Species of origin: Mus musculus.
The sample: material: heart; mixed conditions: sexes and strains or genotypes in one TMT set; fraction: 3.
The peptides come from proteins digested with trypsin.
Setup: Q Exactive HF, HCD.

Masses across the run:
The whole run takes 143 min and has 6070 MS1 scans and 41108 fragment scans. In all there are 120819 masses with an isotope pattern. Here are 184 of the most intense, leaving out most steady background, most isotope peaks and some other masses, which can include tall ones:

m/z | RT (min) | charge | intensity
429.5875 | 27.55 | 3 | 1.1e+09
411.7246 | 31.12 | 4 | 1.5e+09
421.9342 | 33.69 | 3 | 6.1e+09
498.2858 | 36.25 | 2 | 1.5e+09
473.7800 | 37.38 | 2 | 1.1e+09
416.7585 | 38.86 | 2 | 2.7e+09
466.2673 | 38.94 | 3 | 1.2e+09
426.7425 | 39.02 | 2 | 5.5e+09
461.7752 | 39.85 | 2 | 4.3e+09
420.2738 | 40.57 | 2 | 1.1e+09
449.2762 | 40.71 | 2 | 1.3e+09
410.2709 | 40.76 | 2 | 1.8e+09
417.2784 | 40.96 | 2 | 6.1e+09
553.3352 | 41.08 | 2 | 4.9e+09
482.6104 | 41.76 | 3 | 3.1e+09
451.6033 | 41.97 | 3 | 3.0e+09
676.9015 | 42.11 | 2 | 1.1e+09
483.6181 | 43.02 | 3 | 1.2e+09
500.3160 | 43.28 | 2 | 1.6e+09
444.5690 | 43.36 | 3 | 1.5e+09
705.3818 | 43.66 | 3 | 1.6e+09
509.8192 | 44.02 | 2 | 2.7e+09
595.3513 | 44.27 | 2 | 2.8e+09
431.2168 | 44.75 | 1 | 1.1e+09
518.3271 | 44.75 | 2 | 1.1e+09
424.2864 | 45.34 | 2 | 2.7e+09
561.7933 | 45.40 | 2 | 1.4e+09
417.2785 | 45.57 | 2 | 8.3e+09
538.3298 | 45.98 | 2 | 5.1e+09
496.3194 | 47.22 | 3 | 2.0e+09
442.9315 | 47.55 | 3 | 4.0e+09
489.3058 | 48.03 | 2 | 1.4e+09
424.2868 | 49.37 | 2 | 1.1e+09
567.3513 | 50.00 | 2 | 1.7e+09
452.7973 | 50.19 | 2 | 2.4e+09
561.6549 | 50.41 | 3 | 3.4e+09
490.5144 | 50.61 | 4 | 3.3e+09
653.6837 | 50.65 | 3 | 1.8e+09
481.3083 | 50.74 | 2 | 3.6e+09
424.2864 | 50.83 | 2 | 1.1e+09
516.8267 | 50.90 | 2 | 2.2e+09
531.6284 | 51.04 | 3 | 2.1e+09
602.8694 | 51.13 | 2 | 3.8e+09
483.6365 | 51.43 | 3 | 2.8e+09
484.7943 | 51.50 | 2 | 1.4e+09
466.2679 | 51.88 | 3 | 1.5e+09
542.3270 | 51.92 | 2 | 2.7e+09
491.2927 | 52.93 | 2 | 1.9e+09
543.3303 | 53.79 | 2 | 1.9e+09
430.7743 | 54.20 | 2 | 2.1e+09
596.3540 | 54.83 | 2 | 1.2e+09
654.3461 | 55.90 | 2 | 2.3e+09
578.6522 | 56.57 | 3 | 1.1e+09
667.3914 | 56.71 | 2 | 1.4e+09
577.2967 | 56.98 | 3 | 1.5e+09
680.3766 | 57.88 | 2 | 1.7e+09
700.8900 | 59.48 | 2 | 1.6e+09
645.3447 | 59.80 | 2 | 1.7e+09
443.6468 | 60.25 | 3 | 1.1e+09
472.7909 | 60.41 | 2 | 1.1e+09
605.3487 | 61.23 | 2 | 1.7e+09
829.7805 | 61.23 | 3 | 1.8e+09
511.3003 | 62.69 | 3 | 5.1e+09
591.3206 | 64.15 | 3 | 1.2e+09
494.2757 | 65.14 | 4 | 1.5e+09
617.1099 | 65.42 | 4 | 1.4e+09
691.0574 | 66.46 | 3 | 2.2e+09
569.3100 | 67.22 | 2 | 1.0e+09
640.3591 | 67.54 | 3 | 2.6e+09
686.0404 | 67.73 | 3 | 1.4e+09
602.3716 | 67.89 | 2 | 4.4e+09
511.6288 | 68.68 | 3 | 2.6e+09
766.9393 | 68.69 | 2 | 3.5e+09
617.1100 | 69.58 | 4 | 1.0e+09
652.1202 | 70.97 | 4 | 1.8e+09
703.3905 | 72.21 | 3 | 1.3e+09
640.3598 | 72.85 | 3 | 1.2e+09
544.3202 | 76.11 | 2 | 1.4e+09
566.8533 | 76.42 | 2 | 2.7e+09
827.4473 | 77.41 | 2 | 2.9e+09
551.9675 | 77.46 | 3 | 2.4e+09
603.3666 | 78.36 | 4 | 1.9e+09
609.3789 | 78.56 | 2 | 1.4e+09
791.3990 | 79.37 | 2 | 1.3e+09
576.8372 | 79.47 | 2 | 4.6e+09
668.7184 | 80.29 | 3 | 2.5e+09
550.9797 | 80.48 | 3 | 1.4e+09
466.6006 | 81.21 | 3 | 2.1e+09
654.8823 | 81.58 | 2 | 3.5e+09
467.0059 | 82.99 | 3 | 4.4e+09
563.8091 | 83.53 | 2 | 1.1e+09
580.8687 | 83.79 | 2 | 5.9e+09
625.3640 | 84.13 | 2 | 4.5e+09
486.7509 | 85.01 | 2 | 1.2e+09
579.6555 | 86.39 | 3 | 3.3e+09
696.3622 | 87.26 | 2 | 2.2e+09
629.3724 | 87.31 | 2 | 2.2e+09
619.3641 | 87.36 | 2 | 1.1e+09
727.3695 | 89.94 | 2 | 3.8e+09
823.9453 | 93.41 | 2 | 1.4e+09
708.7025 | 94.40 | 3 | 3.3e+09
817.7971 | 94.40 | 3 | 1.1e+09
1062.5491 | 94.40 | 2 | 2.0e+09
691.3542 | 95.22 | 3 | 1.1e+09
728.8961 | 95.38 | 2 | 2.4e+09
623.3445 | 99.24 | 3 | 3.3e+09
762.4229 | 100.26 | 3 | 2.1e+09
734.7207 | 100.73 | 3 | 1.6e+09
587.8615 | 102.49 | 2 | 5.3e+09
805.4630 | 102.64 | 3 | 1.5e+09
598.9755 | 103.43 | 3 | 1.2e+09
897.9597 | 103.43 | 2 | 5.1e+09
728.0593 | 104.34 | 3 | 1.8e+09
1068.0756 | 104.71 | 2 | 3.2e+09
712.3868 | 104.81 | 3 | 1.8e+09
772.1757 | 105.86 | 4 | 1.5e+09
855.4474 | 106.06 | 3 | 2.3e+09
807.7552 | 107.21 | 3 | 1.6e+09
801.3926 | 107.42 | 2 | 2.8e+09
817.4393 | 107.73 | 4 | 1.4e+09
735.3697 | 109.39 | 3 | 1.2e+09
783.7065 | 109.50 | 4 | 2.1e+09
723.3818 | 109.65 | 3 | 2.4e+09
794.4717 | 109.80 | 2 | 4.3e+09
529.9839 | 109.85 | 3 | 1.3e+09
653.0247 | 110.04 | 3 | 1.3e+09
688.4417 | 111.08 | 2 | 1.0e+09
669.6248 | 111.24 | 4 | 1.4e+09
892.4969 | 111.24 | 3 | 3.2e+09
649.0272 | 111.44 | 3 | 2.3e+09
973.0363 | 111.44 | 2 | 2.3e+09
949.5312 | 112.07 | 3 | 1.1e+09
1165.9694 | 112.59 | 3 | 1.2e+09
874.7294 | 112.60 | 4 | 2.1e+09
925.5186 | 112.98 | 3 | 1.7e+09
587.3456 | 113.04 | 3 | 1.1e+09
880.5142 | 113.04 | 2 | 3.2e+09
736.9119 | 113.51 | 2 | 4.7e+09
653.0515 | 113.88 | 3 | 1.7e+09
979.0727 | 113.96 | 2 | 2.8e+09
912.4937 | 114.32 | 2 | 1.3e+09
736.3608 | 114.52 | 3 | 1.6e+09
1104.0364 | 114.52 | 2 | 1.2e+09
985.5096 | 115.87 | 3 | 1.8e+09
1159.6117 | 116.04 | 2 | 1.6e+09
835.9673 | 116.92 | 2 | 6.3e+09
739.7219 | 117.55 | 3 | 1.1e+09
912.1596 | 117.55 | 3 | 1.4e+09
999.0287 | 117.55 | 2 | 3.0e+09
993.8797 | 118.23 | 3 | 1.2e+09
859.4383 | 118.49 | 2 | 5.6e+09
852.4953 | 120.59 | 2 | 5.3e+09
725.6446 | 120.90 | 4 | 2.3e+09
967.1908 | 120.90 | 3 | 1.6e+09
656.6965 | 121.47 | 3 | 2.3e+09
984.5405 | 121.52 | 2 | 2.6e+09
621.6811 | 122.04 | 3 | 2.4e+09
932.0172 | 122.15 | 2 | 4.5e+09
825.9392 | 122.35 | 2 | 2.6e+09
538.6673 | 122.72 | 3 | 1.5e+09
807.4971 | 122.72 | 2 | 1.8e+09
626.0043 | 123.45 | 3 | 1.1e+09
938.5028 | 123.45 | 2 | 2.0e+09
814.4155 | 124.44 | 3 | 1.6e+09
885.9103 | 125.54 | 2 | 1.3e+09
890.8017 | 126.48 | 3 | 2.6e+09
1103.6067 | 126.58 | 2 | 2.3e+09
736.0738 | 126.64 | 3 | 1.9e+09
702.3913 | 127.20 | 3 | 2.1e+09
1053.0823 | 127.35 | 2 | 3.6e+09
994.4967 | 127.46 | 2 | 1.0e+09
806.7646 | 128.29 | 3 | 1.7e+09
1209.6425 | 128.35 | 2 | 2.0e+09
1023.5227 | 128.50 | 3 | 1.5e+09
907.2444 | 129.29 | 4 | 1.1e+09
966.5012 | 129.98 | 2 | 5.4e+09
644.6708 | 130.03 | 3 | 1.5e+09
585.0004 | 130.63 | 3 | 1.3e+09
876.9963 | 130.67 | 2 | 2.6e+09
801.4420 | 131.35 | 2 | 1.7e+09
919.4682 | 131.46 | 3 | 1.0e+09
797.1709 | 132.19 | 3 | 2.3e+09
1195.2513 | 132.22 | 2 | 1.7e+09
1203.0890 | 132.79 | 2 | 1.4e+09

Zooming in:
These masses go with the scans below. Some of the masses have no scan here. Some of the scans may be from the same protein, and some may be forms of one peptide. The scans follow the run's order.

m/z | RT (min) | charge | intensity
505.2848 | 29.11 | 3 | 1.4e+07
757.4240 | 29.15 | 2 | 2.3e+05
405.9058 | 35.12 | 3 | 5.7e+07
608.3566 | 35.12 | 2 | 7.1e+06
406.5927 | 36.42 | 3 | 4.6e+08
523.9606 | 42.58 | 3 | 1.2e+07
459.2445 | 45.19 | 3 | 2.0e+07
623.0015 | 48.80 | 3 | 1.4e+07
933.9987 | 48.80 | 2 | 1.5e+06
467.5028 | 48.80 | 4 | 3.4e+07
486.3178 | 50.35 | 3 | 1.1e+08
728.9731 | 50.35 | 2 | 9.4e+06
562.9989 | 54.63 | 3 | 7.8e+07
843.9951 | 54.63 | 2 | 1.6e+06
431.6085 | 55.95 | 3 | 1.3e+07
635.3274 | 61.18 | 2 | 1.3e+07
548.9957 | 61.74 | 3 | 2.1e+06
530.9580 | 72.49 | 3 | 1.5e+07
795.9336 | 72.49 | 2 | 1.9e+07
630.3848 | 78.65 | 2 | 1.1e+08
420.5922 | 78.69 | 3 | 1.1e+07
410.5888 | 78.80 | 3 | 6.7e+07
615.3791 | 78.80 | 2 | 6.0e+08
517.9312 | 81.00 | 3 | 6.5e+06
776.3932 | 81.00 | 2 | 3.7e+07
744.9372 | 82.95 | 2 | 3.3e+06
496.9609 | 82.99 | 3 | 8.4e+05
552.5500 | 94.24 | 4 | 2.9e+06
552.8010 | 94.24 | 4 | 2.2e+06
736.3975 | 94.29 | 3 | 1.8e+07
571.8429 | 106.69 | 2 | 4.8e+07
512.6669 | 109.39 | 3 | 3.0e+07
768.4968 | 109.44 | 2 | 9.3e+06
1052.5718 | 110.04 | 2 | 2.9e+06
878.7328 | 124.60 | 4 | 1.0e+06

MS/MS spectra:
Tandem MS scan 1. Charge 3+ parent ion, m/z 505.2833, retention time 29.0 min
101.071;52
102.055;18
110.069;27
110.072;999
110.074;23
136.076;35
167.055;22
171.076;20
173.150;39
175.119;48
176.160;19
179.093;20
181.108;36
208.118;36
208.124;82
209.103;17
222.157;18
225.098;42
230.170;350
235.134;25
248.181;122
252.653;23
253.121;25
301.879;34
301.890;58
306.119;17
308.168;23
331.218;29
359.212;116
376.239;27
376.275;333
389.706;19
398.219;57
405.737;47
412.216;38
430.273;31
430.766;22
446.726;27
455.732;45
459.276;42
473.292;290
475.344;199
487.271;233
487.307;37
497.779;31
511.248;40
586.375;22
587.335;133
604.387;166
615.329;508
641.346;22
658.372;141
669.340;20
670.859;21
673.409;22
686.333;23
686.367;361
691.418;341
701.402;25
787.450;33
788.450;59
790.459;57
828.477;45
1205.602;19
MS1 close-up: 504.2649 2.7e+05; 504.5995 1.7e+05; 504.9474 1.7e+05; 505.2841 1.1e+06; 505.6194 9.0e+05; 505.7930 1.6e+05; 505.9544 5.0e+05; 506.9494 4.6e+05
Fragment assignments: 101.071 Q immonium | 102.055 E immonium | 110.072 H immonium | 181.108 internal AH-CO | 209.103 internal AH | 225.098 internal HS | 230.170 cleaved tag | 331.218 a1+ | 359.212 b1+ | 376.275 y1+ | 405.737 y5-H2O++ | 412.216 b5++ | 446.726 b6-H2O++ | 455.732 b6++ | 459.276 a2+ | 475.344 y2+ | 487.271 b2+ | 511.248 b7-H2O++ | 586.375 y3-H2O+ | 587.335 a3+ | 604.387 y3+ | 615.329 b3+ | 658.372 a4+ | 669.340 b4-NH3+ | 673.409 y4-H2O+ | 686.367 b4+ | 691.418 y4+ | 828.477 y5+
ID: [TMT6plex]-EQQAHSEVK[TMT6plex] (confidence 99%)
Source protein: Obscurin (Obscn, A2AAJ9)

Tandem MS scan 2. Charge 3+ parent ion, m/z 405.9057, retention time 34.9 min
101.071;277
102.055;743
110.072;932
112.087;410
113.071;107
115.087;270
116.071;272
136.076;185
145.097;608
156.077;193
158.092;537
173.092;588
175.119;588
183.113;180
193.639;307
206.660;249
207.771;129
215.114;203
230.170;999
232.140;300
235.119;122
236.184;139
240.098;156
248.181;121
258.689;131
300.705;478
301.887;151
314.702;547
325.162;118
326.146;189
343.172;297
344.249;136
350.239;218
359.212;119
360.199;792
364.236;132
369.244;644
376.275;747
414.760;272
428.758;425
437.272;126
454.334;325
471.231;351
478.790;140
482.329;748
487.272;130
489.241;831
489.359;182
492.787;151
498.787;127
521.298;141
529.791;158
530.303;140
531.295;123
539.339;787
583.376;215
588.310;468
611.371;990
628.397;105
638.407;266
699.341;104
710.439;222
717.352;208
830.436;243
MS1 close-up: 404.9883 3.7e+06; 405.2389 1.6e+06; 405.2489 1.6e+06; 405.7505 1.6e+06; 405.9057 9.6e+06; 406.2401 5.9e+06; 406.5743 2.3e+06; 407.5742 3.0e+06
Fragment assignments: 101.071 Q immonium | 102.055 E immonium | 112.087 R-NH3 immonium | 158.092 y1-NH3+ | 175.119 y1+ | 193.639 b1++ | 215.114 y2-NH3+ | 230.170 cleaved tag | 232.140 y2+ | 314.702 b3++ | 343.172 y3-NH3+ | 360.199 y3+ | 364.236 b4++ | 428.758 b5++ | 471.231 y4-H2O+ | 482.329 b2-NH3+ | 489.241 y4+ | 492.787 b6++ | 521.298 b7++ | 588.310 y5+ | 611.371 b3-NH3+ | 628.397 b3+ | 699.341 y6-H2O+ | 710.439 b4-NH3+ | 717.352 y6+ | 830.436 y7+
ID: [TMT6plex]-RLEVEQGR (confidence 99%)
Source protein: a variant or close relative of Obscurin (Obscn, A2AAJ9)

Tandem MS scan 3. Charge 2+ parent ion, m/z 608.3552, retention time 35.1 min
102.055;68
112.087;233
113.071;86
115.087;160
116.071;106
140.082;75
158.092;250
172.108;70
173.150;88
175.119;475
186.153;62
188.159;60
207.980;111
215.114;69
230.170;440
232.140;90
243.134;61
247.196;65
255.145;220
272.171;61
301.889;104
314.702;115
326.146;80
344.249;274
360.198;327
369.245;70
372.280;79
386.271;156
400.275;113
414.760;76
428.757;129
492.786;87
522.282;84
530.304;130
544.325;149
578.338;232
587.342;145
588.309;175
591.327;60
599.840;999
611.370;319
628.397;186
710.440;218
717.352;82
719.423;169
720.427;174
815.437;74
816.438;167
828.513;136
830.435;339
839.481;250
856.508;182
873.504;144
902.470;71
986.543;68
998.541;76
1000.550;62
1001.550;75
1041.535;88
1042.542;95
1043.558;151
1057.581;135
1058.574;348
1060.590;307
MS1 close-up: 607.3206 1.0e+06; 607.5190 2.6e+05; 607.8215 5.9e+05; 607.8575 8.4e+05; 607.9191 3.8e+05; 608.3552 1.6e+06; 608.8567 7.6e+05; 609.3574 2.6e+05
Same neutral mass as scan 2, in a different charge state and at about the same time. Shared peaks include that scan's b5++, b6++, y1+, y2+, y3+, y5+, y6+ and y7+.
Fragment assignments: 102.055 E immonium | 112.087 R-NH3 immonium | 158.092 y1-NH3+ | 175.119 y1+ | 215.114 y2-NH3+ | 230.170 cleaved tag | 232.140 y2+ | 243.134 internal LE | 360.198 y3+ | 386.271 b1+ | 428.757 b5++ | 492.786 b6++ | 588.309 y5+ | 599.840 precursor-NH3++ | 611.370 b3-NH3+ | 628.397 b3+ | 710.440 b4-NH3+ | 717.352 y6+ | 828.513 a5+ | 830.435 y7+ | 839.481 b5-NH3+ | 856.508 b5+
ID: [TMT6plex]-RLEVEQGR (confidence 99%)
Source protein: a variant or close relative of Obscurin (Obscn, A2AAJ9)

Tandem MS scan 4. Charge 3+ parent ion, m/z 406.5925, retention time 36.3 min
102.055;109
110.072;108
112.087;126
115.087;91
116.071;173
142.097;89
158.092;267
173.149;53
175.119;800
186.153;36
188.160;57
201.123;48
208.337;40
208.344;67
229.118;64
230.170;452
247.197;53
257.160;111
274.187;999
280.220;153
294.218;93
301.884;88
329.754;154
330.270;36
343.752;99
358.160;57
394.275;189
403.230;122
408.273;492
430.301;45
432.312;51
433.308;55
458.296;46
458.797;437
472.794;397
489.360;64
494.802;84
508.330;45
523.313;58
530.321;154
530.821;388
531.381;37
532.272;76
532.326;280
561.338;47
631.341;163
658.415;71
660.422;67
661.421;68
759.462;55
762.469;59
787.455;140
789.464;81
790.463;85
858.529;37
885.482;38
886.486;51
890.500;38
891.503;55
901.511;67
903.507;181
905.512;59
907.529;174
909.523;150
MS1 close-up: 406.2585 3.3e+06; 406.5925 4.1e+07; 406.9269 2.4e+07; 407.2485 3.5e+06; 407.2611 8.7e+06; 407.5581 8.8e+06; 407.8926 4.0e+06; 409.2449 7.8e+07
Fragment assignments: no ion series assigned
ID: no confident match

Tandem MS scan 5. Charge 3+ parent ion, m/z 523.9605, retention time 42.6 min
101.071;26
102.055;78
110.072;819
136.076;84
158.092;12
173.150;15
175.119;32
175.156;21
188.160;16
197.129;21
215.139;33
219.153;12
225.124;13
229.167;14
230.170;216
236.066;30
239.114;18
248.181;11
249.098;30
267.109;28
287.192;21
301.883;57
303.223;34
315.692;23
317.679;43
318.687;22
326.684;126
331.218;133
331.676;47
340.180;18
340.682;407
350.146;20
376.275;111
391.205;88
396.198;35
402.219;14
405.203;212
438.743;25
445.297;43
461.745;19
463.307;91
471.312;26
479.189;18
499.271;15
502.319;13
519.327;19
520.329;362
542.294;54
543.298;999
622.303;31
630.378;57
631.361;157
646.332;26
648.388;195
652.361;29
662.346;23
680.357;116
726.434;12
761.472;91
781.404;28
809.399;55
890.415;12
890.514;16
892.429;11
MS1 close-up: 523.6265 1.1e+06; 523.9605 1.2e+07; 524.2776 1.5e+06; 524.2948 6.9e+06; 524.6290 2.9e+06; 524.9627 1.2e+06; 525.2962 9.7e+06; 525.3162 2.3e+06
Fragment assignments: 101.071 Q immonium | 102.055 E immonium | 110.072 H immonium | 230.170 cleaved tag | 239.114 internal HE-CO | 249.098 internal HE-H2O | 267.109 internal HE | 303.223 a1+ | 315.692 y4-H2O++ | 331.218 b1+ | 331.676 b4-H2O++ | 340.682 b4++ | 350.146 internal PDH | 376.275 y1+ | 396.198 b5-H2O++ | 405.203 b5++ | 445.297 y2-H2O+ | 461.745 b6++ | 463.307 y2+ | 479.189 internal PDHE | 502.319 y3-H2O+ | 520.329 y3+ | 543.298 b3+ | 630.378 y4-H2O+ | 631.361 y4-NH3+ | 648.388 y4+ | 652.361 a4+ | 662.346 b4-H2O+ | 680.357 b4+ | 761.472 y5+ | 781.404 a5+ | 809.399 b5+ | 890.514 y6+
ID: [TMT6plex]-TPDHEIQGSK[TMT6plex] (confidence 99%)
Source protein: Myotilin (Myot, Q9JIF9)

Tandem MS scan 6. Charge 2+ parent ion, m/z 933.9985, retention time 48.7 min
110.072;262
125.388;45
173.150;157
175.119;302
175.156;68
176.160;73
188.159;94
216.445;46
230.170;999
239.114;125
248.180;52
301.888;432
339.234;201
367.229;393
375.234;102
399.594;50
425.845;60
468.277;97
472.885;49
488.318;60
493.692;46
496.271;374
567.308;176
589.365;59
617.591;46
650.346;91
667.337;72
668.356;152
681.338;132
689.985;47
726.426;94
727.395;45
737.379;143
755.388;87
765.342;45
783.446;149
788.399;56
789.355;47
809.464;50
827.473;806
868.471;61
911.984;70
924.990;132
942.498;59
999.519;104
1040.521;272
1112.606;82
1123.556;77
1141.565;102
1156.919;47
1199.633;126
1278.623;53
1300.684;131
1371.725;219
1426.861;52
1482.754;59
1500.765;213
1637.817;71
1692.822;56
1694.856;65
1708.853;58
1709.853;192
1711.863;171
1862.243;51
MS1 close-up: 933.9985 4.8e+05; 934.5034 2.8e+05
Fragment assignments: 110.072 H immonium | 175.119 y1+ | 230.170 cleaved tag | 239.114 internal TH | 339.234 a1+ | 367.229 b1+ | 375.234 y3+ | 468.277 a2+ | 488.318 y4+ | 496.271 b2+ | 567.308 b3+ | 589.365 y5+ | 650.346 b4-H2O+ | 668.356 b4+ | 681.338 b11-H2O++ | 726.426 y6+ | 727.395 a5+ | 737.379 b5-H2O+ | 755.388 b5+ | 788.399 b13-H2O++ | 809.464 y7-H2O+ | 827.473 y7+ | 868.471 b6+ | 924.990 precursor-H2O++ | 942.498 y8+ | 999.519 y9+ | 1040.521 b8+ | 1112.606 y10+ | 1123.556 b9-H2O+ | 1141.565 b9+ | 1199.633 y11+ | 1278.623 b10+ | 1300.684 y12+ | 1371.725 y13+ | 1482.754 y14-H2O+ | 1500.765 y14+
ID: [TMT6plex]-HEATSLGDTHTLTVR (confidence 99%)
Source protein: Obscurin (Obscn, A2AAJ9)

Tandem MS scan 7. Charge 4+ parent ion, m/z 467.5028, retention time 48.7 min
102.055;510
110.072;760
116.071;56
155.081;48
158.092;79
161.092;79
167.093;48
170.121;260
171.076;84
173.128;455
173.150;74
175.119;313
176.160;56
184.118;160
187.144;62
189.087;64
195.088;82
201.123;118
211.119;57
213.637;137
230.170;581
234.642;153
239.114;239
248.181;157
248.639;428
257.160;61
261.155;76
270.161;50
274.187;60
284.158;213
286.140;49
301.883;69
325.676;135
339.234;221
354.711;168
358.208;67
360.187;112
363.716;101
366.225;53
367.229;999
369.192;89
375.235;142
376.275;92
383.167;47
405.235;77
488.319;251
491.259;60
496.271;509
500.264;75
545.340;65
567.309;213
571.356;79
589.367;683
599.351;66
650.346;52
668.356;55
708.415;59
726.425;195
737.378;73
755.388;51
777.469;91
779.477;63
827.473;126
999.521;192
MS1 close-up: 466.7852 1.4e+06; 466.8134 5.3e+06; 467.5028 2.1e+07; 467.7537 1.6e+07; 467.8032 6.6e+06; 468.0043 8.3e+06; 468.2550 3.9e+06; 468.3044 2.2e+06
Same neutral mass as scan 6, at another charge and at about the same time. The peaks in common include that scan's b5+, y1+, y3+, y4+, y5+, y6+, y7+ and y9+.
Fragment assignments: 102.055 E immonium | 110.072 H immonium | 158.092 y1-NH3+ | 161.092 internal TS-CO | 171.076 internal TS-H2O | 173.128 internal SL-CO | 175.119 y1+ | 184.118 b1++ | 189.087 internal TS | 201.123 internal SL | 211.119 internal TH-CO | 230.170 cleaved tag | 239.114 internal TH | 248.639 b2++ | 257.160 y2-NH3+ | 274.187 y2+ | 284.158 b3++ | 286.140 internal LGD | 325.676 b4-H2O++ | 339.234 a1+ | 354.711 y6-H2O++ | 358.208 y3-NH3+ | 363.716 y6++ | 367.229 b1+ | 369.192 b5-H2O++ | 375.235 y3+ | 405.235 y7-H2O++ | 488.319 y4+ | 491.259 y9-H2O++ | 496.271 b2+ | 500.264 y9++ | 567.309 b3+ | 571.356 y5-H2O+ | 589.367 y5+ | 650.346 b4-H2O+ | 668.356 b4+ | 708.415 y6-H2O+ | 726.425 y6+ | 737.378 b5-H2O+ | 755.388 b5+ | 827.473 y7+ | 999.521 y9+
ID: [TMT6plex]-HEATSLGDTHTLTVR (confidence 99%)
Source protein: Obscurin (Obscn, A2AAJ9)

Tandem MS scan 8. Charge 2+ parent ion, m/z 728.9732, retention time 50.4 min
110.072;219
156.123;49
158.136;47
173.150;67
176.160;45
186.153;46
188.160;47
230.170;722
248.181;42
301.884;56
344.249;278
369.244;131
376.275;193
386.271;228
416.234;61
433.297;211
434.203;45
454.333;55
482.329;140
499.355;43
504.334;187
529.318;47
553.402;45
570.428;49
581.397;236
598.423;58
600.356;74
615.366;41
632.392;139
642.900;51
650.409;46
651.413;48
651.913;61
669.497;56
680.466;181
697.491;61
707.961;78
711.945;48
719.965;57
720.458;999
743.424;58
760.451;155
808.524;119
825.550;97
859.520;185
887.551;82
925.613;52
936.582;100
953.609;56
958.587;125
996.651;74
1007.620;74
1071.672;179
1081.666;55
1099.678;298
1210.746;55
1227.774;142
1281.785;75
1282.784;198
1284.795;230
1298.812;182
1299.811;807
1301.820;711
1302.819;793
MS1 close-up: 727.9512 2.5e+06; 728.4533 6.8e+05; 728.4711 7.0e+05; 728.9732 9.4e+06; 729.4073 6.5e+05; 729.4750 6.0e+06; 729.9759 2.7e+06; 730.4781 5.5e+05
Fragment assignments: 230.170 cleaved tag | 376.275 y1+ | 386.271 b1+ | 433.297 y2+ | 482.329 b2-NH3+ | 499.355 b2+ | 504.334 y3+ | 570.428 a3+ | 581.397 b3-NH3+ | 598.423 b3+ | 615.366 y4-NH3+ | 632.392 y4+ | 669.497 a4+ | 680.466 b4-NH3+ | 697.491 b4+ | 719.965 precursor-H2O++ | 720.458 precursor-NH3++ | 743.424 y5-NH3+ | 760.451 y5+ | 808.524 b5-NH3+ | 825.550 b5+ | 859.520 y6+ | 925.613 a6+ | 936.582 b6-NH3+ | 953.609 b6+ | 958.587 y7+ | 1007.620 b7-NH3+ | 1071.672 y8+ | 1081.666 b8+
ID: [TMT6plex]-RLVVQQAGK[TMT6plex] (confidence 99%)
Source protein: Obscurin (Obscn, A2AAJ9)

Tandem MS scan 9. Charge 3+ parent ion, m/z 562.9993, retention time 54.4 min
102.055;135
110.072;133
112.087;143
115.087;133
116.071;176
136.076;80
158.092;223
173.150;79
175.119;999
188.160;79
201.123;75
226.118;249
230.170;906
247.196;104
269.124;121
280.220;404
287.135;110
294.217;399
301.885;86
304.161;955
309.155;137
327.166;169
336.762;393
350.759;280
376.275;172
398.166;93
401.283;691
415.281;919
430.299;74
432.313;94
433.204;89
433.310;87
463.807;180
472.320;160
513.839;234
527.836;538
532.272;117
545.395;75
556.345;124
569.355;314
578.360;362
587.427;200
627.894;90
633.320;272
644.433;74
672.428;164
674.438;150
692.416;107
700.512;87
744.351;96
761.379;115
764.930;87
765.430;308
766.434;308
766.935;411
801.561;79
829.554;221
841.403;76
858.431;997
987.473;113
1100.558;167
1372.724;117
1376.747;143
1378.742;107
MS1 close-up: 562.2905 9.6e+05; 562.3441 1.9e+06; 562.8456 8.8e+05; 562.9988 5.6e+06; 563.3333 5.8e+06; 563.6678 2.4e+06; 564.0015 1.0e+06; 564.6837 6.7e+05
Fragment assignments: 102.055 E immonium | 112.087 R-NH3 immonium | 158.092 y1-NH3+ | 175.119 y1+ | 201.123 internal TV | 226.118 internal PQ | 230.170 cleaved tag | 287.135 y2-NH3+ | 294.217 b1++ | 304.161 y2+ | 309.155 internal PQT-H2O | 327.166 internal PQT | 350.759 b2++ | 415.281 b3++ | 433.204 y3+ | 463.807 b4++ | 527.836 b5++ | 532.272 y4+ | 569.355 b6-H2O++ | 578.360 b6++ | 587.427 b1+ | 627.894 b7++ | 633.320 y5+ | 692.416 b8++ | 700.512 b2+ | 744.351 y6-NH3+ | 761.379 y6+ | 801.561 a3+ | 829.554 b3+ | 841.403 y7-NH3+ | 858.431 y7+ | 987.473 y8+ | 1100.558 y9+
ID: [TMT6plex]-K[TMT6plex]LEPQTVEER (confidence 99%)
Source protein: Obscurin (Obscn, A2AAJ9)

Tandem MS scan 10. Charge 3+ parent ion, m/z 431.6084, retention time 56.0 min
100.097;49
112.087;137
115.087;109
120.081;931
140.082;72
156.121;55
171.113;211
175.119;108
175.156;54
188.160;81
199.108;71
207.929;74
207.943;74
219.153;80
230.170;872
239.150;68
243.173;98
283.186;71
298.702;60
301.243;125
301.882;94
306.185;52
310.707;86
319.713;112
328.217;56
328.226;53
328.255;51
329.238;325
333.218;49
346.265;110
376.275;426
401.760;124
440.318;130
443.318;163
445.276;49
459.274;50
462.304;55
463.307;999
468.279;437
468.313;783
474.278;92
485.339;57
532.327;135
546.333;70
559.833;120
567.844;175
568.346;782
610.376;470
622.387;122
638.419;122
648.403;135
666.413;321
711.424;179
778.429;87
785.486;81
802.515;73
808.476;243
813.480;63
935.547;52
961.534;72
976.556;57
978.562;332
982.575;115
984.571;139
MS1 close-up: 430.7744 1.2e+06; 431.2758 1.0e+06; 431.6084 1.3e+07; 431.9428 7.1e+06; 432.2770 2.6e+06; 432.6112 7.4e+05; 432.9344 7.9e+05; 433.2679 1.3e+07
Fragment assignments: 112.087 R-NH3 immonium | 120.081 F immonium | 171.113 internal PT-CO | 199.108 internal PT | 230.170 cleaved tag | 243.173 b2++ | 283.186 b3-NH3++ | 301.243 a1+ | 329.238 b1+ | 333.218 b4-H2O++ | 376.275 y1+ | 459.274 b6++ | 463.307 y2+ | 468.313 b2-NH3+ | 474.278 y6-NH3++ | 485.339 b2+ | 610.376 y3+ | 666.413 b4-NH3+ | 711.424 y4+ | 808.476 y5+ | 813.480 b5-NH3+
ID: [TMT6plex]-VRPTFSK[TMT6plex] (confidence 99%)
Source protein: Myotilin (Myot, Q9JIF9)

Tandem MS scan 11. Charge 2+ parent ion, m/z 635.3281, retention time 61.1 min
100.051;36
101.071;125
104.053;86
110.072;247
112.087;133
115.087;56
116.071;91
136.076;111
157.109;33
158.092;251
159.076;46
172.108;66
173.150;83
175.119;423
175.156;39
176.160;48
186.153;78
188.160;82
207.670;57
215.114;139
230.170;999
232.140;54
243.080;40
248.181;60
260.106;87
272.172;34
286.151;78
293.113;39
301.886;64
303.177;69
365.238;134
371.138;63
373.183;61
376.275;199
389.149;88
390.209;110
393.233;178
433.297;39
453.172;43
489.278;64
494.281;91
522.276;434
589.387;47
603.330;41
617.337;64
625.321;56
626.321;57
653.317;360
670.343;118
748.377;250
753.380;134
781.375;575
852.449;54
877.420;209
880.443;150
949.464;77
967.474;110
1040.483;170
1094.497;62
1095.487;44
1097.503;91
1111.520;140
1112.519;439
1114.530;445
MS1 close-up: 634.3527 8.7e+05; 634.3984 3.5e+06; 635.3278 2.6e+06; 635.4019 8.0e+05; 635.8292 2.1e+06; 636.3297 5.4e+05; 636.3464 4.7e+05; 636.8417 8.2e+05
Fragment assignments: 101.071 Q immonium | 104.053 M immonium | 112.087 R-NH3 immonium | 136.076 Y immonium | 157.109 y1-H2O+ | 158.092 y1-NH3+ | 159.076 internal SA | 175.119 y1+ | 215.114 y2-NH3+ | 230.170 cleaved tag | 232.140 y2+ | 260.106 internal MQ | 286.151 y3-NH3+ | 303.177 y3+ | 365.238 a1+ | 371.138 internal EMQ-H2O | 373.183 y4-NH3+ | 389.149 internal EMQ | 390.209 y4+ | 393.233 b1+ | 489.278 y5+ | 494.281 a2+ | 522.276 b2+ | 617.337 y6+ | 625.321 a3+ | 626.321 precursor-H2O++ | 653.317 b3+ | 748.377 y7+ | 753.380 a4+ | 781.375 b4+ | 852.449 a5+ | 877.420 y8+ | 880.443 b5+ | 949.464 b6-H2O+ | 967.474 b6+
ID: [TMT6plex]-YEMQVSAGR (confidence 99%)
Source protein: Obscurin (Obscn, A2AAJ9)

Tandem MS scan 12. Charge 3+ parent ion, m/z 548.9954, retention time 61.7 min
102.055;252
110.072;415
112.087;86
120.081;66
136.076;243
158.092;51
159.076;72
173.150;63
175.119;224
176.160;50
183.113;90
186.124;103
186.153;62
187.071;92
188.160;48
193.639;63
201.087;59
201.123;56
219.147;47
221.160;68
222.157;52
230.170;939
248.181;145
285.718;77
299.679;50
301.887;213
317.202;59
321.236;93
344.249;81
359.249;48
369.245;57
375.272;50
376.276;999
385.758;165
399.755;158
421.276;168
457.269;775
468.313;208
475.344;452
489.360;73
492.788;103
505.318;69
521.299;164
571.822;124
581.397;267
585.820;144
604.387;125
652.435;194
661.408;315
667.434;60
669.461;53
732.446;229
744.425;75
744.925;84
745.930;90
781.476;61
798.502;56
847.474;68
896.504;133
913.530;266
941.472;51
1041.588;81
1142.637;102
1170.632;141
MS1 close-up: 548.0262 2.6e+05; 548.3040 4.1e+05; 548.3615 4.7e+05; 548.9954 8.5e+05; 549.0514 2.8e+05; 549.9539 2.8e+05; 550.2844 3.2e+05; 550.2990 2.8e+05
Fragment assignments: 102.055 E immonium | 112.087 R-NH3 immonium | 159.076 internal DA-CO | 187.071 internal DA | 193.639 b1++ | 201.087 internal AE | 230.170 cleaved tag | 359.249 y1-NH3+ | 376.276 y1+ | 399.755 b5++ | 457.269 b6++ | 468.313 b2-NH3+ | 475.344 y2+ | 492.788 b7++ | 521.299 b8++ | 581.397 b3-NH3+ | 585.820 b9++ | 604.387 y3+ | 652.435 b4-NH3+ | 661.408 y4+ | 669.461 b4+ | 732.446 y5+ | 781.476 b5-NH3+ | 798.502 b5+ | 847.474 y6+ | 896.504 b6-NH3+ | 913.530 b6+ | 1041.588 b8+ | 1142.637 a9+ | 1170.632 b9+
ID: [TMT6plex]-RVLAEDAGEVK[TMT6plex] (confidence 99%)
Source protein: Obscurin (Obscn, A2AAJ9)

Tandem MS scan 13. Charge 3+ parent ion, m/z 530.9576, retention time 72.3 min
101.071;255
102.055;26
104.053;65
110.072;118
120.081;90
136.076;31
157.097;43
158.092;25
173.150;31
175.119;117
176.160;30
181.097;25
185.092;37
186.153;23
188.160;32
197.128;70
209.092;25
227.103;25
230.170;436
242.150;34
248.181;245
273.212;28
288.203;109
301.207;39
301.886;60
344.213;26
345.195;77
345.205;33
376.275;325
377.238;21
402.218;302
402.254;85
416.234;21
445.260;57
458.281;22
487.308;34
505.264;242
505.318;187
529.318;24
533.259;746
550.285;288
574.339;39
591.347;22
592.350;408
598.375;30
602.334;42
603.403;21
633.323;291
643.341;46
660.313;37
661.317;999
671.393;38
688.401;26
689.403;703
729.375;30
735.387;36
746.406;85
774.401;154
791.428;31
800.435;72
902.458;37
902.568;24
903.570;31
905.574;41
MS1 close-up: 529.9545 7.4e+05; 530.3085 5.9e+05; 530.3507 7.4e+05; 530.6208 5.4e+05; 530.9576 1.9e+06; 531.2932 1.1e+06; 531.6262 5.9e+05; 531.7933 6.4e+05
Fragment assignments: 101.071 Q immonium | 102.055 E immonium | 104.053 M immonium | 157.097 internal PS-CO | 185.092 internal PS | 230.170 cleaved tag | 242.150 internal QL | 345.195 b1+ | 345.205 y4++ | 376.275 y1+ | 402.218 b2+ | 487.308 y2-H2O+ | 505.264 a3+ | 505.318 y2+ | 533.259 b3+ | 574.339 y3-H2O+ | 592.350 y3+ | 633.323 a4+ | 661.317 b4+ | 671.393 y4-H2O+ | 689.403 y4+ | 746.406 a5+ | 774.401 b5+ | 800.435 y5-NH3+ | 902.458 b6+
ID: [TMT6plex]-DGMQLQPSEK[TMT6plex] (confidence 99%)
Source protein: Obscurin (Obscn, A2AAJ9)

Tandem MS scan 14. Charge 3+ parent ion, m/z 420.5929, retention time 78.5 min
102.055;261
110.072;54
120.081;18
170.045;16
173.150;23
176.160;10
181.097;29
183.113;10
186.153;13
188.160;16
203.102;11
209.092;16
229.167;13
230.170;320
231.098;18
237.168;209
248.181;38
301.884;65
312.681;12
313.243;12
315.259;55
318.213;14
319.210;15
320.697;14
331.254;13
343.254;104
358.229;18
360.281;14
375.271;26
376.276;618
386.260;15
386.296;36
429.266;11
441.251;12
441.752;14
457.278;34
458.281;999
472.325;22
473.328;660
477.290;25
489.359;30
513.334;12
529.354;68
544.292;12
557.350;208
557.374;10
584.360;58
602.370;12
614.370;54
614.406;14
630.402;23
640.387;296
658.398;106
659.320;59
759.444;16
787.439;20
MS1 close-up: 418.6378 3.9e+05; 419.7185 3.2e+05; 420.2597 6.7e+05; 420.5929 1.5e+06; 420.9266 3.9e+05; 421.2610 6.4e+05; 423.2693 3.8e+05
Fragment assignments: 102.055 E immonium | 203.102 internal TE-CO | 230.170 cleaved tag | 231.098 internal TE | 237.168 y2++ | 315.259 a1+ | 343.254 b1+ | 376.276 y1+ | 458.281 b2+ | 473.328 y2+ | 529.354 a3+ | 557.350 b3+ | 584.360 y3-H2O+ | 602.370 y3+ | 630.402 a4+ | 640.387 b4-H2O+ | 658.398 b4+ | 759.444 a5+ | 787.439 b5+
ID: [TMT6plex]-LDVTEPK[TMT6plex] (confidence 99%)
Source protein: Obscurin (Obscn, A2AAJ9)

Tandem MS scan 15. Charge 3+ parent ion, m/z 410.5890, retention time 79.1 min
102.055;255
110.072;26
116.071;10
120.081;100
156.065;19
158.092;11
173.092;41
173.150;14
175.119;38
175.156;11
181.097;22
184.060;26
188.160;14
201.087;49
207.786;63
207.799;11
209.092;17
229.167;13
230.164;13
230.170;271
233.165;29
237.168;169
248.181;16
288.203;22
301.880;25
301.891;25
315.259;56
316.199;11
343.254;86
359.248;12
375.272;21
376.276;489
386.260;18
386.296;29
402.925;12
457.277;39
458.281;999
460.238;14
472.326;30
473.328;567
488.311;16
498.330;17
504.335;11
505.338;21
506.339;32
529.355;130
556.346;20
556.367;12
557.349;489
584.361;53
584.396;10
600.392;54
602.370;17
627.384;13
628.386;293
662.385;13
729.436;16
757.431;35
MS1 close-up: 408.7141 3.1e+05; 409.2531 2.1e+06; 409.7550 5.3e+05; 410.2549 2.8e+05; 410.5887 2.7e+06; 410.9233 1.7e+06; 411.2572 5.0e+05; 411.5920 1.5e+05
Fragment assignments: 102.055 E immonium | 173.092 internal AE-CO | 201.087 internal AE | 230.170 cleaved tag | 237.168 y2++ | 315.259 a1+ | 343.254 b1+ | 359.248 y1-NH3+ | 376.276 y1+ | 458.281 b2+ | 473.328 y2+ | 529.355 a3+ | 557.349 b3+ | 584.361 y3-H2O+ | 600.392 a4+ | 602.370 y3+ | 628.386 b4+ | 729.436 a5+ | 757.431 b5+
ID: [TMT6plex]-LDVAEPK[TMT6plex] (confidence 98%)
Source protein: Obscurin (Obscn, A2AAJ9)

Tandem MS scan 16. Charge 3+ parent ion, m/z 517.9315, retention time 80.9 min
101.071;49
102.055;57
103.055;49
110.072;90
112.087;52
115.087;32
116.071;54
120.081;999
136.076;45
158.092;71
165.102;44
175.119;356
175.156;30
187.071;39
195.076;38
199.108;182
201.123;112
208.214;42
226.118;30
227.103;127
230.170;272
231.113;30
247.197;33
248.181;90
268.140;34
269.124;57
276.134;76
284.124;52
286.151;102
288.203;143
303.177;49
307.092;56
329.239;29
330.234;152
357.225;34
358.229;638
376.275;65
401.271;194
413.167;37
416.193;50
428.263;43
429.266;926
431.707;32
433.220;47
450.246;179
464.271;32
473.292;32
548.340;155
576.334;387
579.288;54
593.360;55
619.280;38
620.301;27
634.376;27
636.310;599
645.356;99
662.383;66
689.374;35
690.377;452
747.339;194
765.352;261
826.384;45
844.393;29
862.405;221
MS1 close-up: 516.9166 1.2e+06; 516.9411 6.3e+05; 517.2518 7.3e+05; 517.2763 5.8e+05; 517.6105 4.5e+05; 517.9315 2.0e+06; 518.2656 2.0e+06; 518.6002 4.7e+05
Fragment assignments: 101.071 Q immonium | 102.055 E immonium | 112.087 R-NH3 immonium | 120.081 F immonium | 158.092 y1-NH3+ | 175.119 y1+ | 187.071 internal EG | 199.108 internal PE-CO | 227.103 internal PE | 230.170 cleaved tag | 276.134 internal FQ | 284.124 internal PEG | 286.151 y2-NH3+ | 303.177 y2+ | 330.234 a1+ | 358.229 b1+ | 401.271 a2+ | 413.167 internal PEGE | 429.266 b2+ | 431.707 y7++ | 433.220 y3-NH3+ | 450.246 y3+ | 548.340 a3+ | 576.334 b3+ | 579.288 y4+ | 619.280 y5-NH3+ | 636.310 y5+ | 662.383 a4+ | 690.377 b4+ | 747.339 y6-H2O+ | 765.352 y6+ | 844.393 y7-H2O+ | 862.405 y7+
ID: [TMT6plex]-QAFNPEGEFQR (confidence 99%)
Source protein: Myotilin (Myot, Q9JIF9)

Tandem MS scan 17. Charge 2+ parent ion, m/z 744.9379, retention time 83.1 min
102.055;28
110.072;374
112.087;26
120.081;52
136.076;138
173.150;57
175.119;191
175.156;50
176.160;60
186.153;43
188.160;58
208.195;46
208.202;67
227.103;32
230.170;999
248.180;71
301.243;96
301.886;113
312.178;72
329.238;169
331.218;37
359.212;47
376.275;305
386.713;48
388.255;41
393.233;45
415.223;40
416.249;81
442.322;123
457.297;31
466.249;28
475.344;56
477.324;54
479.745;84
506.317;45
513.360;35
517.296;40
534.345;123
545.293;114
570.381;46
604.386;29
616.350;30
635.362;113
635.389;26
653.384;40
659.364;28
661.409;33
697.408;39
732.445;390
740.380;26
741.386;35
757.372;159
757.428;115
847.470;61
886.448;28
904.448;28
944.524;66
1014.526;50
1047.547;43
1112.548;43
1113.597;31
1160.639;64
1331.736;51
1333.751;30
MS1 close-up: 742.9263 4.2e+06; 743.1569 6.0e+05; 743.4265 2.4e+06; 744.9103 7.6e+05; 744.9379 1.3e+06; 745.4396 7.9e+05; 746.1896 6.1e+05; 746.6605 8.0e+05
Compared with scan 12, this peptide measures about 156.10 Da lighter. Recurring here: that scan's y1+, y2+, y3+, y4+, y5+ and y6+. Shifted by that mass: scan 12's b4+ to 513.360 (b3+ here), b6+ to 757.428 (b5+ here), b9+ to 1014.526 (b8+ here).
Fragment assignments: 102.055 E immonium | 230.170 cleaved tag | 301.243 a1+ | 329.238 b1+ | 376.275 y1+ | 442.322 b2+ | 475.344 y2+ | 513.360 b3+ | 604.386 y3+ | 661.409 y4+ | 732.445 y5+ | 757.428 b5+ | 847.470 y6+ | 1014.526 b8+ | 1047.547 y8+ | 1113.597 b9+ | 1160.639 y9+
ID: [TMT6plex]-VLAEDAGEVK[TMT6plex] (confidence 99%)
Source protein: Obscurin (Obscn, A2AAJ9)

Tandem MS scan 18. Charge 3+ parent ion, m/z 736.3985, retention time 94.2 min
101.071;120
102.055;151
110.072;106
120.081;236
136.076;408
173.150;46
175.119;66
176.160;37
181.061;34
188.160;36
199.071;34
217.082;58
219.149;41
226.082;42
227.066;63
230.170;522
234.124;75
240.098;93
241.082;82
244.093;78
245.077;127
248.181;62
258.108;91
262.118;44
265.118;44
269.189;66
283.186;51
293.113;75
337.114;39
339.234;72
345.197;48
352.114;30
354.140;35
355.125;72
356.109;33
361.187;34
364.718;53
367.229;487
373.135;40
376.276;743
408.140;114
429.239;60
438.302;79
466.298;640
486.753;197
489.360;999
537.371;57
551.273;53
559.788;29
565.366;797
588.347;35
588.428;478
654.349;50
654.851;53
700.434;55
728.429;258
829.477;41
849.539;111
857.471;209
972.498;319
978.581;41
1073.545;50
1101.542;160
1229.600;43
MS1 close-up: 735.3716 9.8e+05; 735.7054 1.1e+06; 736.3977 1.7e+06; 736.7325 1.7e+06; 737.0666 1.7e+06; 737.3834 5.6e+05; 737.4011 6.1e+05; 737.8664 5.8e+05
Fragment assignments: 101.071 Q immonium | 102.055 E immonium | 110.072 H immonium | 120.081 F immonium | 136.076 Y immonium | 217.082 internal ED-CO | 226.082 internal EN-H2O | 227.066 internal ED-H2O | 230.170 cleaved tag | 234.124 internal NF-CO | 240.098 internal EQ-H2O | 244.093 internal EN | 245.077 internal ED | 258.108 internal EQ | 262.118 internal NF | 265.118 internal YE-CO | 283.186 b3++ | 293.113 internal YE | 339.234 a1+ | 355.125 internal DEQ-H2O | 361.187 internal NFV | 364.718 b4++ | 367.229 b1+ | 373.135 internal DEQ | 376.276 y1+ | 408.140 internal YED | 429.239 b5++ | 438.302 a2+ | 466.298 b2+ | 486.753 b6++ | 489.360 y2+ | 537.371 a3+ | 551.273 b7++ | 565.366 b3+ | 588.428 y3+ | 700.434 a4+ | 728.429 b4+ | 829.477 a5+ | 849.539 y5+ | 857.471 b5+ | 972.498 b6+ | 978.581 y6+ | 1073.545 a7+ | 1101.542 b7+ | 1229.600 b8+
ID: [TMT6plex]-HVVYEDEQENFVLK[TMT6plex] (confidence 99%)
Source protein: Obscurin (Obscn, A2AAJ9)

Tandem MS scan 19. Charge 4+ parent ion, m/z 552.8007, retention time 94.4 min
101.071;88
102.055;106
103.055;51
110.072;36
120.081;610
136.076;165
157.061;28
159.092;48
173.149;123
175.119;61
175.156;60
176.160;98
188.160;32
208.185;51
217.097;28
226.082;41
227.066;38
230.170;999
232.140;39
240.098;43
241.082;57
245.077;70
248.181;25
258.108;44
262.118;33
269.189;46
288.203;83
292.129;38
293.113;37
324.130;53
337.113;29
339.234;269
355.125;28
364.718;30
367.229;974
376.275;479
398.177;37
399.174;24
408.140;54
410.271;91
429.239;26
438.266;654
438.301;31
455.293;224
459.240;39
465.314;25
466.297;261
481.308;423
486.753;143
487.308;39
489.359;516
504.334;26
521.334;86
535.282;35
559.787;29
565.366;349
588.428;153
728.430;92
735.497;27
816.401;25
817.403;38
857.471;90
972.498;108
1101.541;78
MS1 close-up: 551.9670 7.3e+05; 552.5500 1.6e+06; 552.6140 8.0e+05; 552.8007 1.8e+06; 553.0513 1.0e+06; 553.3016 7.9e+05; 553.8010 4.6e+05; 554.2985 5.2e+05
Fragment assignments: 101.071 Q immonium | 102.055 E immonium | 110.072 H immonium | 120.081 F immonium | 136.076 Y immonium | 227.066 internal ED-H2O | 230.170 cleaved tag | 240.098 internal EQ-H2O | 245.077 internal ED | 258.108 internal EQ | 262.118 internal NF | 293.113 internal YE | 339.234 a1+ | 364.718 b4++ | 367.229 b1+ | 376.275 y1+ | 408.140 internal YED | 429.239 b5++ | 438.301 a2+ | 466.297 b2+ | 486.753 b6++ | 489.359 y2+ | 565.366 b3+ | 588.428 y3+ | 728.430 b4+ | 735.497 y4+ | 857.471 b5+ | 972.498 b6+ | 1101.541 b7+
ID: [TMT6plex]-HVVYEDEQENFVLK[TMT6plex] isolated at M+1 (confidence 99%)
Source protein: Obscurin (Obscn, A2AAJ9)

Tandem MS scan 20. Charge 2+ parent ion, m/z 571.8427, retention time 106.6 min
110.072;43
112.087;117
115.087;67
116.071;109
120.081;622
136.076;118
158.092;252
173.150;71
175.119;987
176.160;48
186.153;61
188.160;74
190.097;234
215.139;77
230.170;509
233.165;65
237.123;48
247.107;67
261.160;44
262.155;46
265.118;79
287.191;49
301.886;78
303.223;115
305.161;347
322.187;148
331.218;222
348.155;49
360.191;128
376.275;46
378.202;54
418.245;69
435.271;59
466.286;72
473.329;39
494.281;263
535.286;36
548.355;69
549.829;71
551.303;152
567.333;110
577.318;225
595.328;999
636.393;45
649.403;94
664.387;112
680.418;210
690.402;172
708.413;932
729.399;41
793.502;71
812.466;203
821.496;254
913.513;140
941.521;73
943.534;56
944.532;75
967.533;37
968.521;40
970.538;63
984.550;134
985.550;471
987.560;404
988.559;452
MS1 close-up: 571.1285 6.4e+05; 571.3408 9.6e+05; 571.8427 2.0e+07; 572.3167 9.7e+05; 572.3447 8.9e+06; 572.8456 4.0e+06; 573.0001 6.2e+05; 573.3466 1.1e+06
Fragment assignments: 112.087 R-NH3 immonium | 120.081 F immonium | 136.076 Y immonium | 158.092 y1-NH3+ | 175.119 y1+ | 215.139 internal TL | 230.170 cleaved tag | 233.165 internal IF-CO | 237.123 internal YT-CO | 247.107 internal YT-H2O | 261.160 internal IF | 265.118 internal YT | 303.223 a1+ | 305.161 y2-NH3+ | 322.187 y2+ | 331.218 b1+ | 360.191 internal YTL-H2O | 378.202 internal YTL | 418.245 y3-NH3+ | 435.271 y3+ | 466.286 a2+ | 494.281 b2+ | 548.355 y4+ | 567.333 a3+ | 577.318 b3-H2O+ | 595.328 b3+ | 649.403 y5+ | 680.418 a4+ | 690.402 b4-H2O+ | 708.413 b4+ | 793.502 a5+ | 812.466 y6+ | 821.496 b5+
ID: [TMT6plex]-TYTLIFR (confidence 99%)
Source protein: Obscurin (Obscn, A2AAJ9)

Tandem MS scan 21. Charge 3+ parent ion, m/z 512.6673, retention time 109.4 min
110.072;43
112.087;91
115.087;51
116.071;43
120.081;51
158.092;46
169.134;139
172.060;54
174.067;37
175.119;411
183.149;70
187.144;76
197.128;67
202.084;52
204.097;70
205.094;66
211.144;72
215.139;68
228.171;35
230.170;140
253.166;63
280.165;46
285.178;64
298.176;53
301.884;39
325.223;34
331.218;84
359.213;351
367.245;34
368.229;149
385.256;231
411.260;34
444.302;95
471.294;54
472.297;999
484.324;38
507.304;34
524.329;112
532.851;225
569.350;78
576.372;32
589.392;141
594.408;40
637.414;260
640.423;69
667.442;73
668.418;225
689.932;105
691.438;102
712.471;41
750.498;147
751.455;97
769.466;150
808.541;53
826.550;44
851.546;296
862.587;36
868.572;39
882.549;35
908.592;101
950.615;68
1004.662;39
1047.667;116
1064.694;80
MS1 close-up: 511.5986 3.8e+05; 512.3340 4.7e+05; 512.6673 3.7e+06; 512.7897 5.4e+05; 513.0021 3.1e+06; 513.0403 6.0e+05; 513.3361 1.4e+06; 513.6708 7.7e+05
Fragment assignments: 112.087 R-NH3 immonium | 158.092 y1-NH3+ | 169.134 internal PV-CO | 175.119 y1+ | 183.149 internal LP-CO | 187.144 internal TL-CO | 197.128 internal PV | 211.144 internal LP | 215.139 internal TL | 230.170 cleaved tag | 280.165 internal PVT-H2O | 298.176 internal PVT | 331.218 a1+ | 359.213 b1+ | 367.245 y3-H2O+ | 368.229 y3-NH3+ | 385.256 y3+ | 411.260 internal LPVT | 444.302 a2+ | 472.297 b2+ | 484.324 y8++ | 524.329 y4-NH3+ | 532.851 y9++ | 569.350 b3+ | 576.372 b8++ | 589.392 y10++ | 637.414 y5-NH3+ | 640.423 a4+ | 668.418 b4+ | 750.498 y6-NH3+ | 751.455 b5-H2O+ | 769.466 b5+ | 851.546 y7-NH3+ | 868.572 y7+ | 882.549 b6+ | 950.615 y8-NH3+ | 1047.667 y9-NH3+ | 1064.694 y9+
ID: [TMT6plex]-ELPVTLLRPLR (confidence 99%)
Source protein: Obscurin (Obscn, A2AAJ9)

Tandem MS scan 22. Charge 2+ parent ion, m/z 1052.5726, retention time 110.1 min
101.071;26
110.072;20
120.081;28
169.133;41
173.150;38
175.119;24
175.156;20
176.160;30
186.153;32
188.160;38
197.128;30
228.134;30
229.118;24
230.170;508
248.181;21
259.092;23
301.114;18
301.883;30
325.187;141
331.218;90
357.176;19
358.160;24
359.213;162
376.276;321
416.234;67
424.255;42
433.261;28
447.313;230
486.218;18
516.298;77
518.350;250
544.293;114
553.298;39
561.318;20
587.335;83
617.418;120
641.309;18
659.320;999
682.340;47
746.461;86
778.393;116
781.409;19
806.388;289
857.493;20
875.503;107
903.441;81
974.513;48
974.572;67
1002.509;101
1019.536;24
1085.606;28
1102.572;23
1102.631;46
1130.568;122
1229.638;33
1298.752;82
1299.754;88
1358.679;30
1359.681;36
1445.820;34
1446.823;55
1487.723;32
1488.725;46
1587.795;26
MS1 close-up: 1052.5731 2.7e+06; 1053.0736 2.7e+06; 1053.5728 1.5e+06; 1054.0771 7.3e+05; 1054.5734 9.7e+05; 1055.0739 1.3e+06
Fragment assignments: 101.071 Q immonium | 120.081 F immonium | 169.133 internal PV-CO | 197.128 internal PV | 228.134 internal VQ | 229.118 internal VE | 230.170 cleaved tag | 259.092 internal EE | 301.114 internal GQD | 325.187 internal PVQ | 331.218 a1+ | 357.176 internal QVE | 358.160 internal VEE | 359.213 b1+ | 376.276 y1+ | 416.234 b2+ | 424.255 internal PVQV | 447.313 y2+ | 486.218 internal QVEE | 516.298 a3+ | 518.350 y3+ | 544.293 b3+ | 553.298 internal PVQVE | 617.418 y4+ | 641.309 b4-H2O+ | 659.320 b4+ | 682.340 internal PVQVEE | 746.461 y5+ | 778.393 a5+ | 806.388 b5+ | 857.493 y6-H2O+ | 875.503 y6+ | 903.441 b6+ | 974.513 a7+ | 974.572 y7+ | 1002.509 b7+ | 1085.606 y8-NH3+ | 1102.572 a8+ | 1102.631 y8+ | 1130.568 b8+ | 1229.638 b9+ | 1298.752 y10+ | 1299.754 y10+ iso1 | 1358.679 b10+ | 1359.681 b10+ iso1 | 1445.820 y11+ | 1446.823 y11+ iso1 | 1487.723 b11+ | 1488.725 b11+ iso1
ID: [TMT6plex]-EGQDFPVQVEEVAAK[TMT6plex] (confidence 99%)
Source protein: Obscurin (Obscn, A2AAJ9)

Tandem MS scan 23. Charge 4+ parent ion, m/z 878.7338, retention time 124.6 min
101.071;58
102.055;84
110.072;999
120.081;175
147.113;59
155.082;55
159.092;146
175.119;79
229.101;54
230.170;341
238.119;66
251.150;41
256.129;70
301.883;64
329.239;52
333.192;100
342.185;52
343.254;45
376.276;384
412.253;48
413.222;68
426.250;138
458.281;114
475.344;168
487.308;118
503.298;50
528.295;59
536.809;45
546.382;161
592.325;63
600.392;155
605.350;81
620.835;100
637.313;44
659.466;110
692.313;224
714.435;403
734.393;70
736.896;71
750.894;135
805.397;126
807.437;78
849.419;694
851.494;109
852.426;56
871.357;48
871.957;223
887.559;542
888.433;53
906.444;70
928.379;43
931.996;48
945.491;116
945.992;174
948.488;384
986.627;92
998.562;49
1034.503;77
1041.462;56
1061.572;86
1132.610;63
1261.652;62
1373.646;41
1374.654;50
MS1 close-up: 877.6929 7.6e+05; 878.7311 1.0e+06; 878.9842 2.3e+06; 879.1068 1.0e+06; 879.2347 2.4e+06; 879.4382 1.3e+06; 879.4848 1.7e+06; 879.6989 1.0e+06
Fragment assignments: 101.071 Q immonium | 102.055 E immonium | 110.072 H immonium | 120.081 F immonium | 155.082 internal GP | 229.101 internal PM | 230.170 cleaved tag | 238.119 internal PGT-H2O | 251.150 internal HL | 256.129 internal PGT | 329.239 b1+ | 342.185 internal PML | 376.276 y1+ | 413.222 internal PMLA | 426.250 b6++ | 475.344 y2+ | 487.308 b3+ | 528.295 b8++ | 546.382 y3+ | 592.325 b9++ | 600.392 b4+ | 620.835 b10++ | 637.313 internal PGTMHL | 659.466 y4+ | 714.435 b5+ | 750.894 b12++ | 807.437 b13++ | 851.494 b6+ | 871.957 b14++ | 887.559 y6+ | 945.491 b15++ | 945.992 b15++ iso1 | 986.627 y7+ | 998.562 b7+
ID: [TMT6plex]-VSAINHFGQGPYLEFPGTMHLVPMLAVK[TMT6plex] (confidence 99%)
Source protein: Obscurin (Obscn, A2AAJ9)

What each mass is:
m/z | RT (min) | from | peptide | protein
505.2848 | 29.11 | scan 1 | [TMT6plex]-EQQAHSEVK[TMT6plex] | Obscn
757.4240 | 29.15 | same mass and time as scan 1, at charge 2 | [TMT6plex]-EQQAHSEVK[TMT6plex] | Obscn
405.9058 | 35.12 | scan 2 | [TMT6plex]-RLEVEQGR | a variant or close relative of Obscn
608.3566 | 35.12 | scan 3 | [TMT6plex]-RLEVEQGR | a variant or close relative of Obscn
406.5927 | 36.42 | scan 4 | unlabelled | -
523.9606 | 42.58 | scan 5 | [TMT6plex]-TPDHEIQGSK[TMT6plex] | Myot
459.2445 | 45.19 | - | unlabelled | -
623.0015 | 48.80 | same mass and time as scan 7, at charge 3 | [TMT6plex]-HEATSLGDTHTLTVR | Obscn
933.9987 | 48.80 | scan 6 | [TMT6plex]-HEATSLGDTHTLTVR | Obscn
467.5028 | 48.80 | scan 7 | [TMT6plex]-HEATSLGDTHTLTVR | Obscn
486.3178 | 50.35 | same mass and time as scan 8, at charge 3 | [TMT6plex]-RLVVQQAGK[TMT6plex] | Obscn
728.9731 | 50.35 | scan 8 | [TMT6plex]-RLVVQQAGK[TMT6plex] | Obscn
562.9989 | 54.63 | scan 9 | [TMT6plex]-K[TMT6plex]LEPQTVEER | Obscn
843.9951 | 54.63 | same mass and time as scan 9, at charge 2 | [TMT6plex]-K[TMT6plex]LEPQTVEER | Obscn
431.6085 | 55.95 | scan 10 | [TMT6plex]-VRPTFSK[TMT6plex] | Myot
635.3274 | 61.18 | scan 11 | [TMT6plex]-YEMQVSAGR | Obscn
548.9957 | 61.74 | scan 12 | [TMT6plex]-RVLAEDAGEVK[TMT6plex] | Obscn
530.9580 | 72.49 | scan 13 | [TMT6plex]-DGMQLQPSEK[TMT6plex] | Obscn
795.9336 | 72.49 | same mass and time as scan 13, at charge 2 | [TMT6plex]-DGMQLQPSEK[TMT6plex] | Obscn
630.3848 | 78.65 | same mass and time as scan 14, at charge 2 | [TMT6plex]-LDVTEPK[TMT6plex] | Obscn
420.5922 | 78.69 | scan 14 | [TMT6plex]-LDVTEPK[TMT6plex] | Obscn
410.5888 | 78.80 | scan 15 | [TMT6plex]-LDVAEPK[TMT6plex] | Obscn
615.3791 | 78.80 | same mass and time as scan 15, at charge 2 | [TMT6plex]-LDVAEPK[TMT6plex] | Obscn
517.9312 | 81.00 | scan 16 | [TMT6plex]-QAFNPEGEFQR | Myot
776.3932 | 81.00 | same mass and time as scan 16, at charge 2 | [TMT6plex]-QAFNPEGEFQR | Myot
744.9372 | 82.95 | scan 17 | [TMT6plex]-VLAEDAGEVK[TMT6plex] | Obscn
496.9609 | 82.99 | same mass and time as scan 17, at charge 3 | [TMT6plex]-VLAEDAGEVK[TMT6plex] | Obscn
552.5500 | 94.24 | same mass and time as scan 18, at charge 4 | [TMT6plex]-HVVYEDEQENFVLK[TMT6plex] | Obscn
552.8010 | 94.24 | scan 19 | [TMT6plex]-HVVYEDEQENFVLK[TMT6plex] isolated at M+1 | Obscn
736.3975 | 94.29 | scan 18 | [TMT6plex]-HVVYEDEQENFVLK[TMT6plex] | Obscn
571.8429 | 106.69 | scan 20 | [TMT6plex]-TYTLIFR | Obscn
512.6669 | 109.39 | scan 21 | [TMT6plex]-ELPVTLLRPLR | Obscn
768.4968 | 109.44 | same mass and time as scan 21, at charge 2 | [TMT6plex]-ELPVTLLRPLR | Obscn
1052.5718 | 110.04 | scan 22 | [TMT6plex]-EGQDFPVQVEEVAAK[TMT6plex] | Obscn
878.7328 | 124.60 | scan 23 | [TMT6plex]-VSAINHFGQGPYLEFPGTMHLVPMLAVK[TMT6plex] | Obscn

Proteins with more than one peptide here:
- Scans 1, 2, 3, 6, 7, 8, 9, 11, 12, 13, 14, 15, 17, 18, 19, 20, 21, 22 and 23: 16 peptides of Obscurin (Obscn, A2AAJ9) or of its close relatives.
- Scans 5, 10 and 16: 3 peptides of Myotilin (Myot, Q9JIF9). These scans cover residues 144-153, 454-460 and 473-483 of its 496 residues.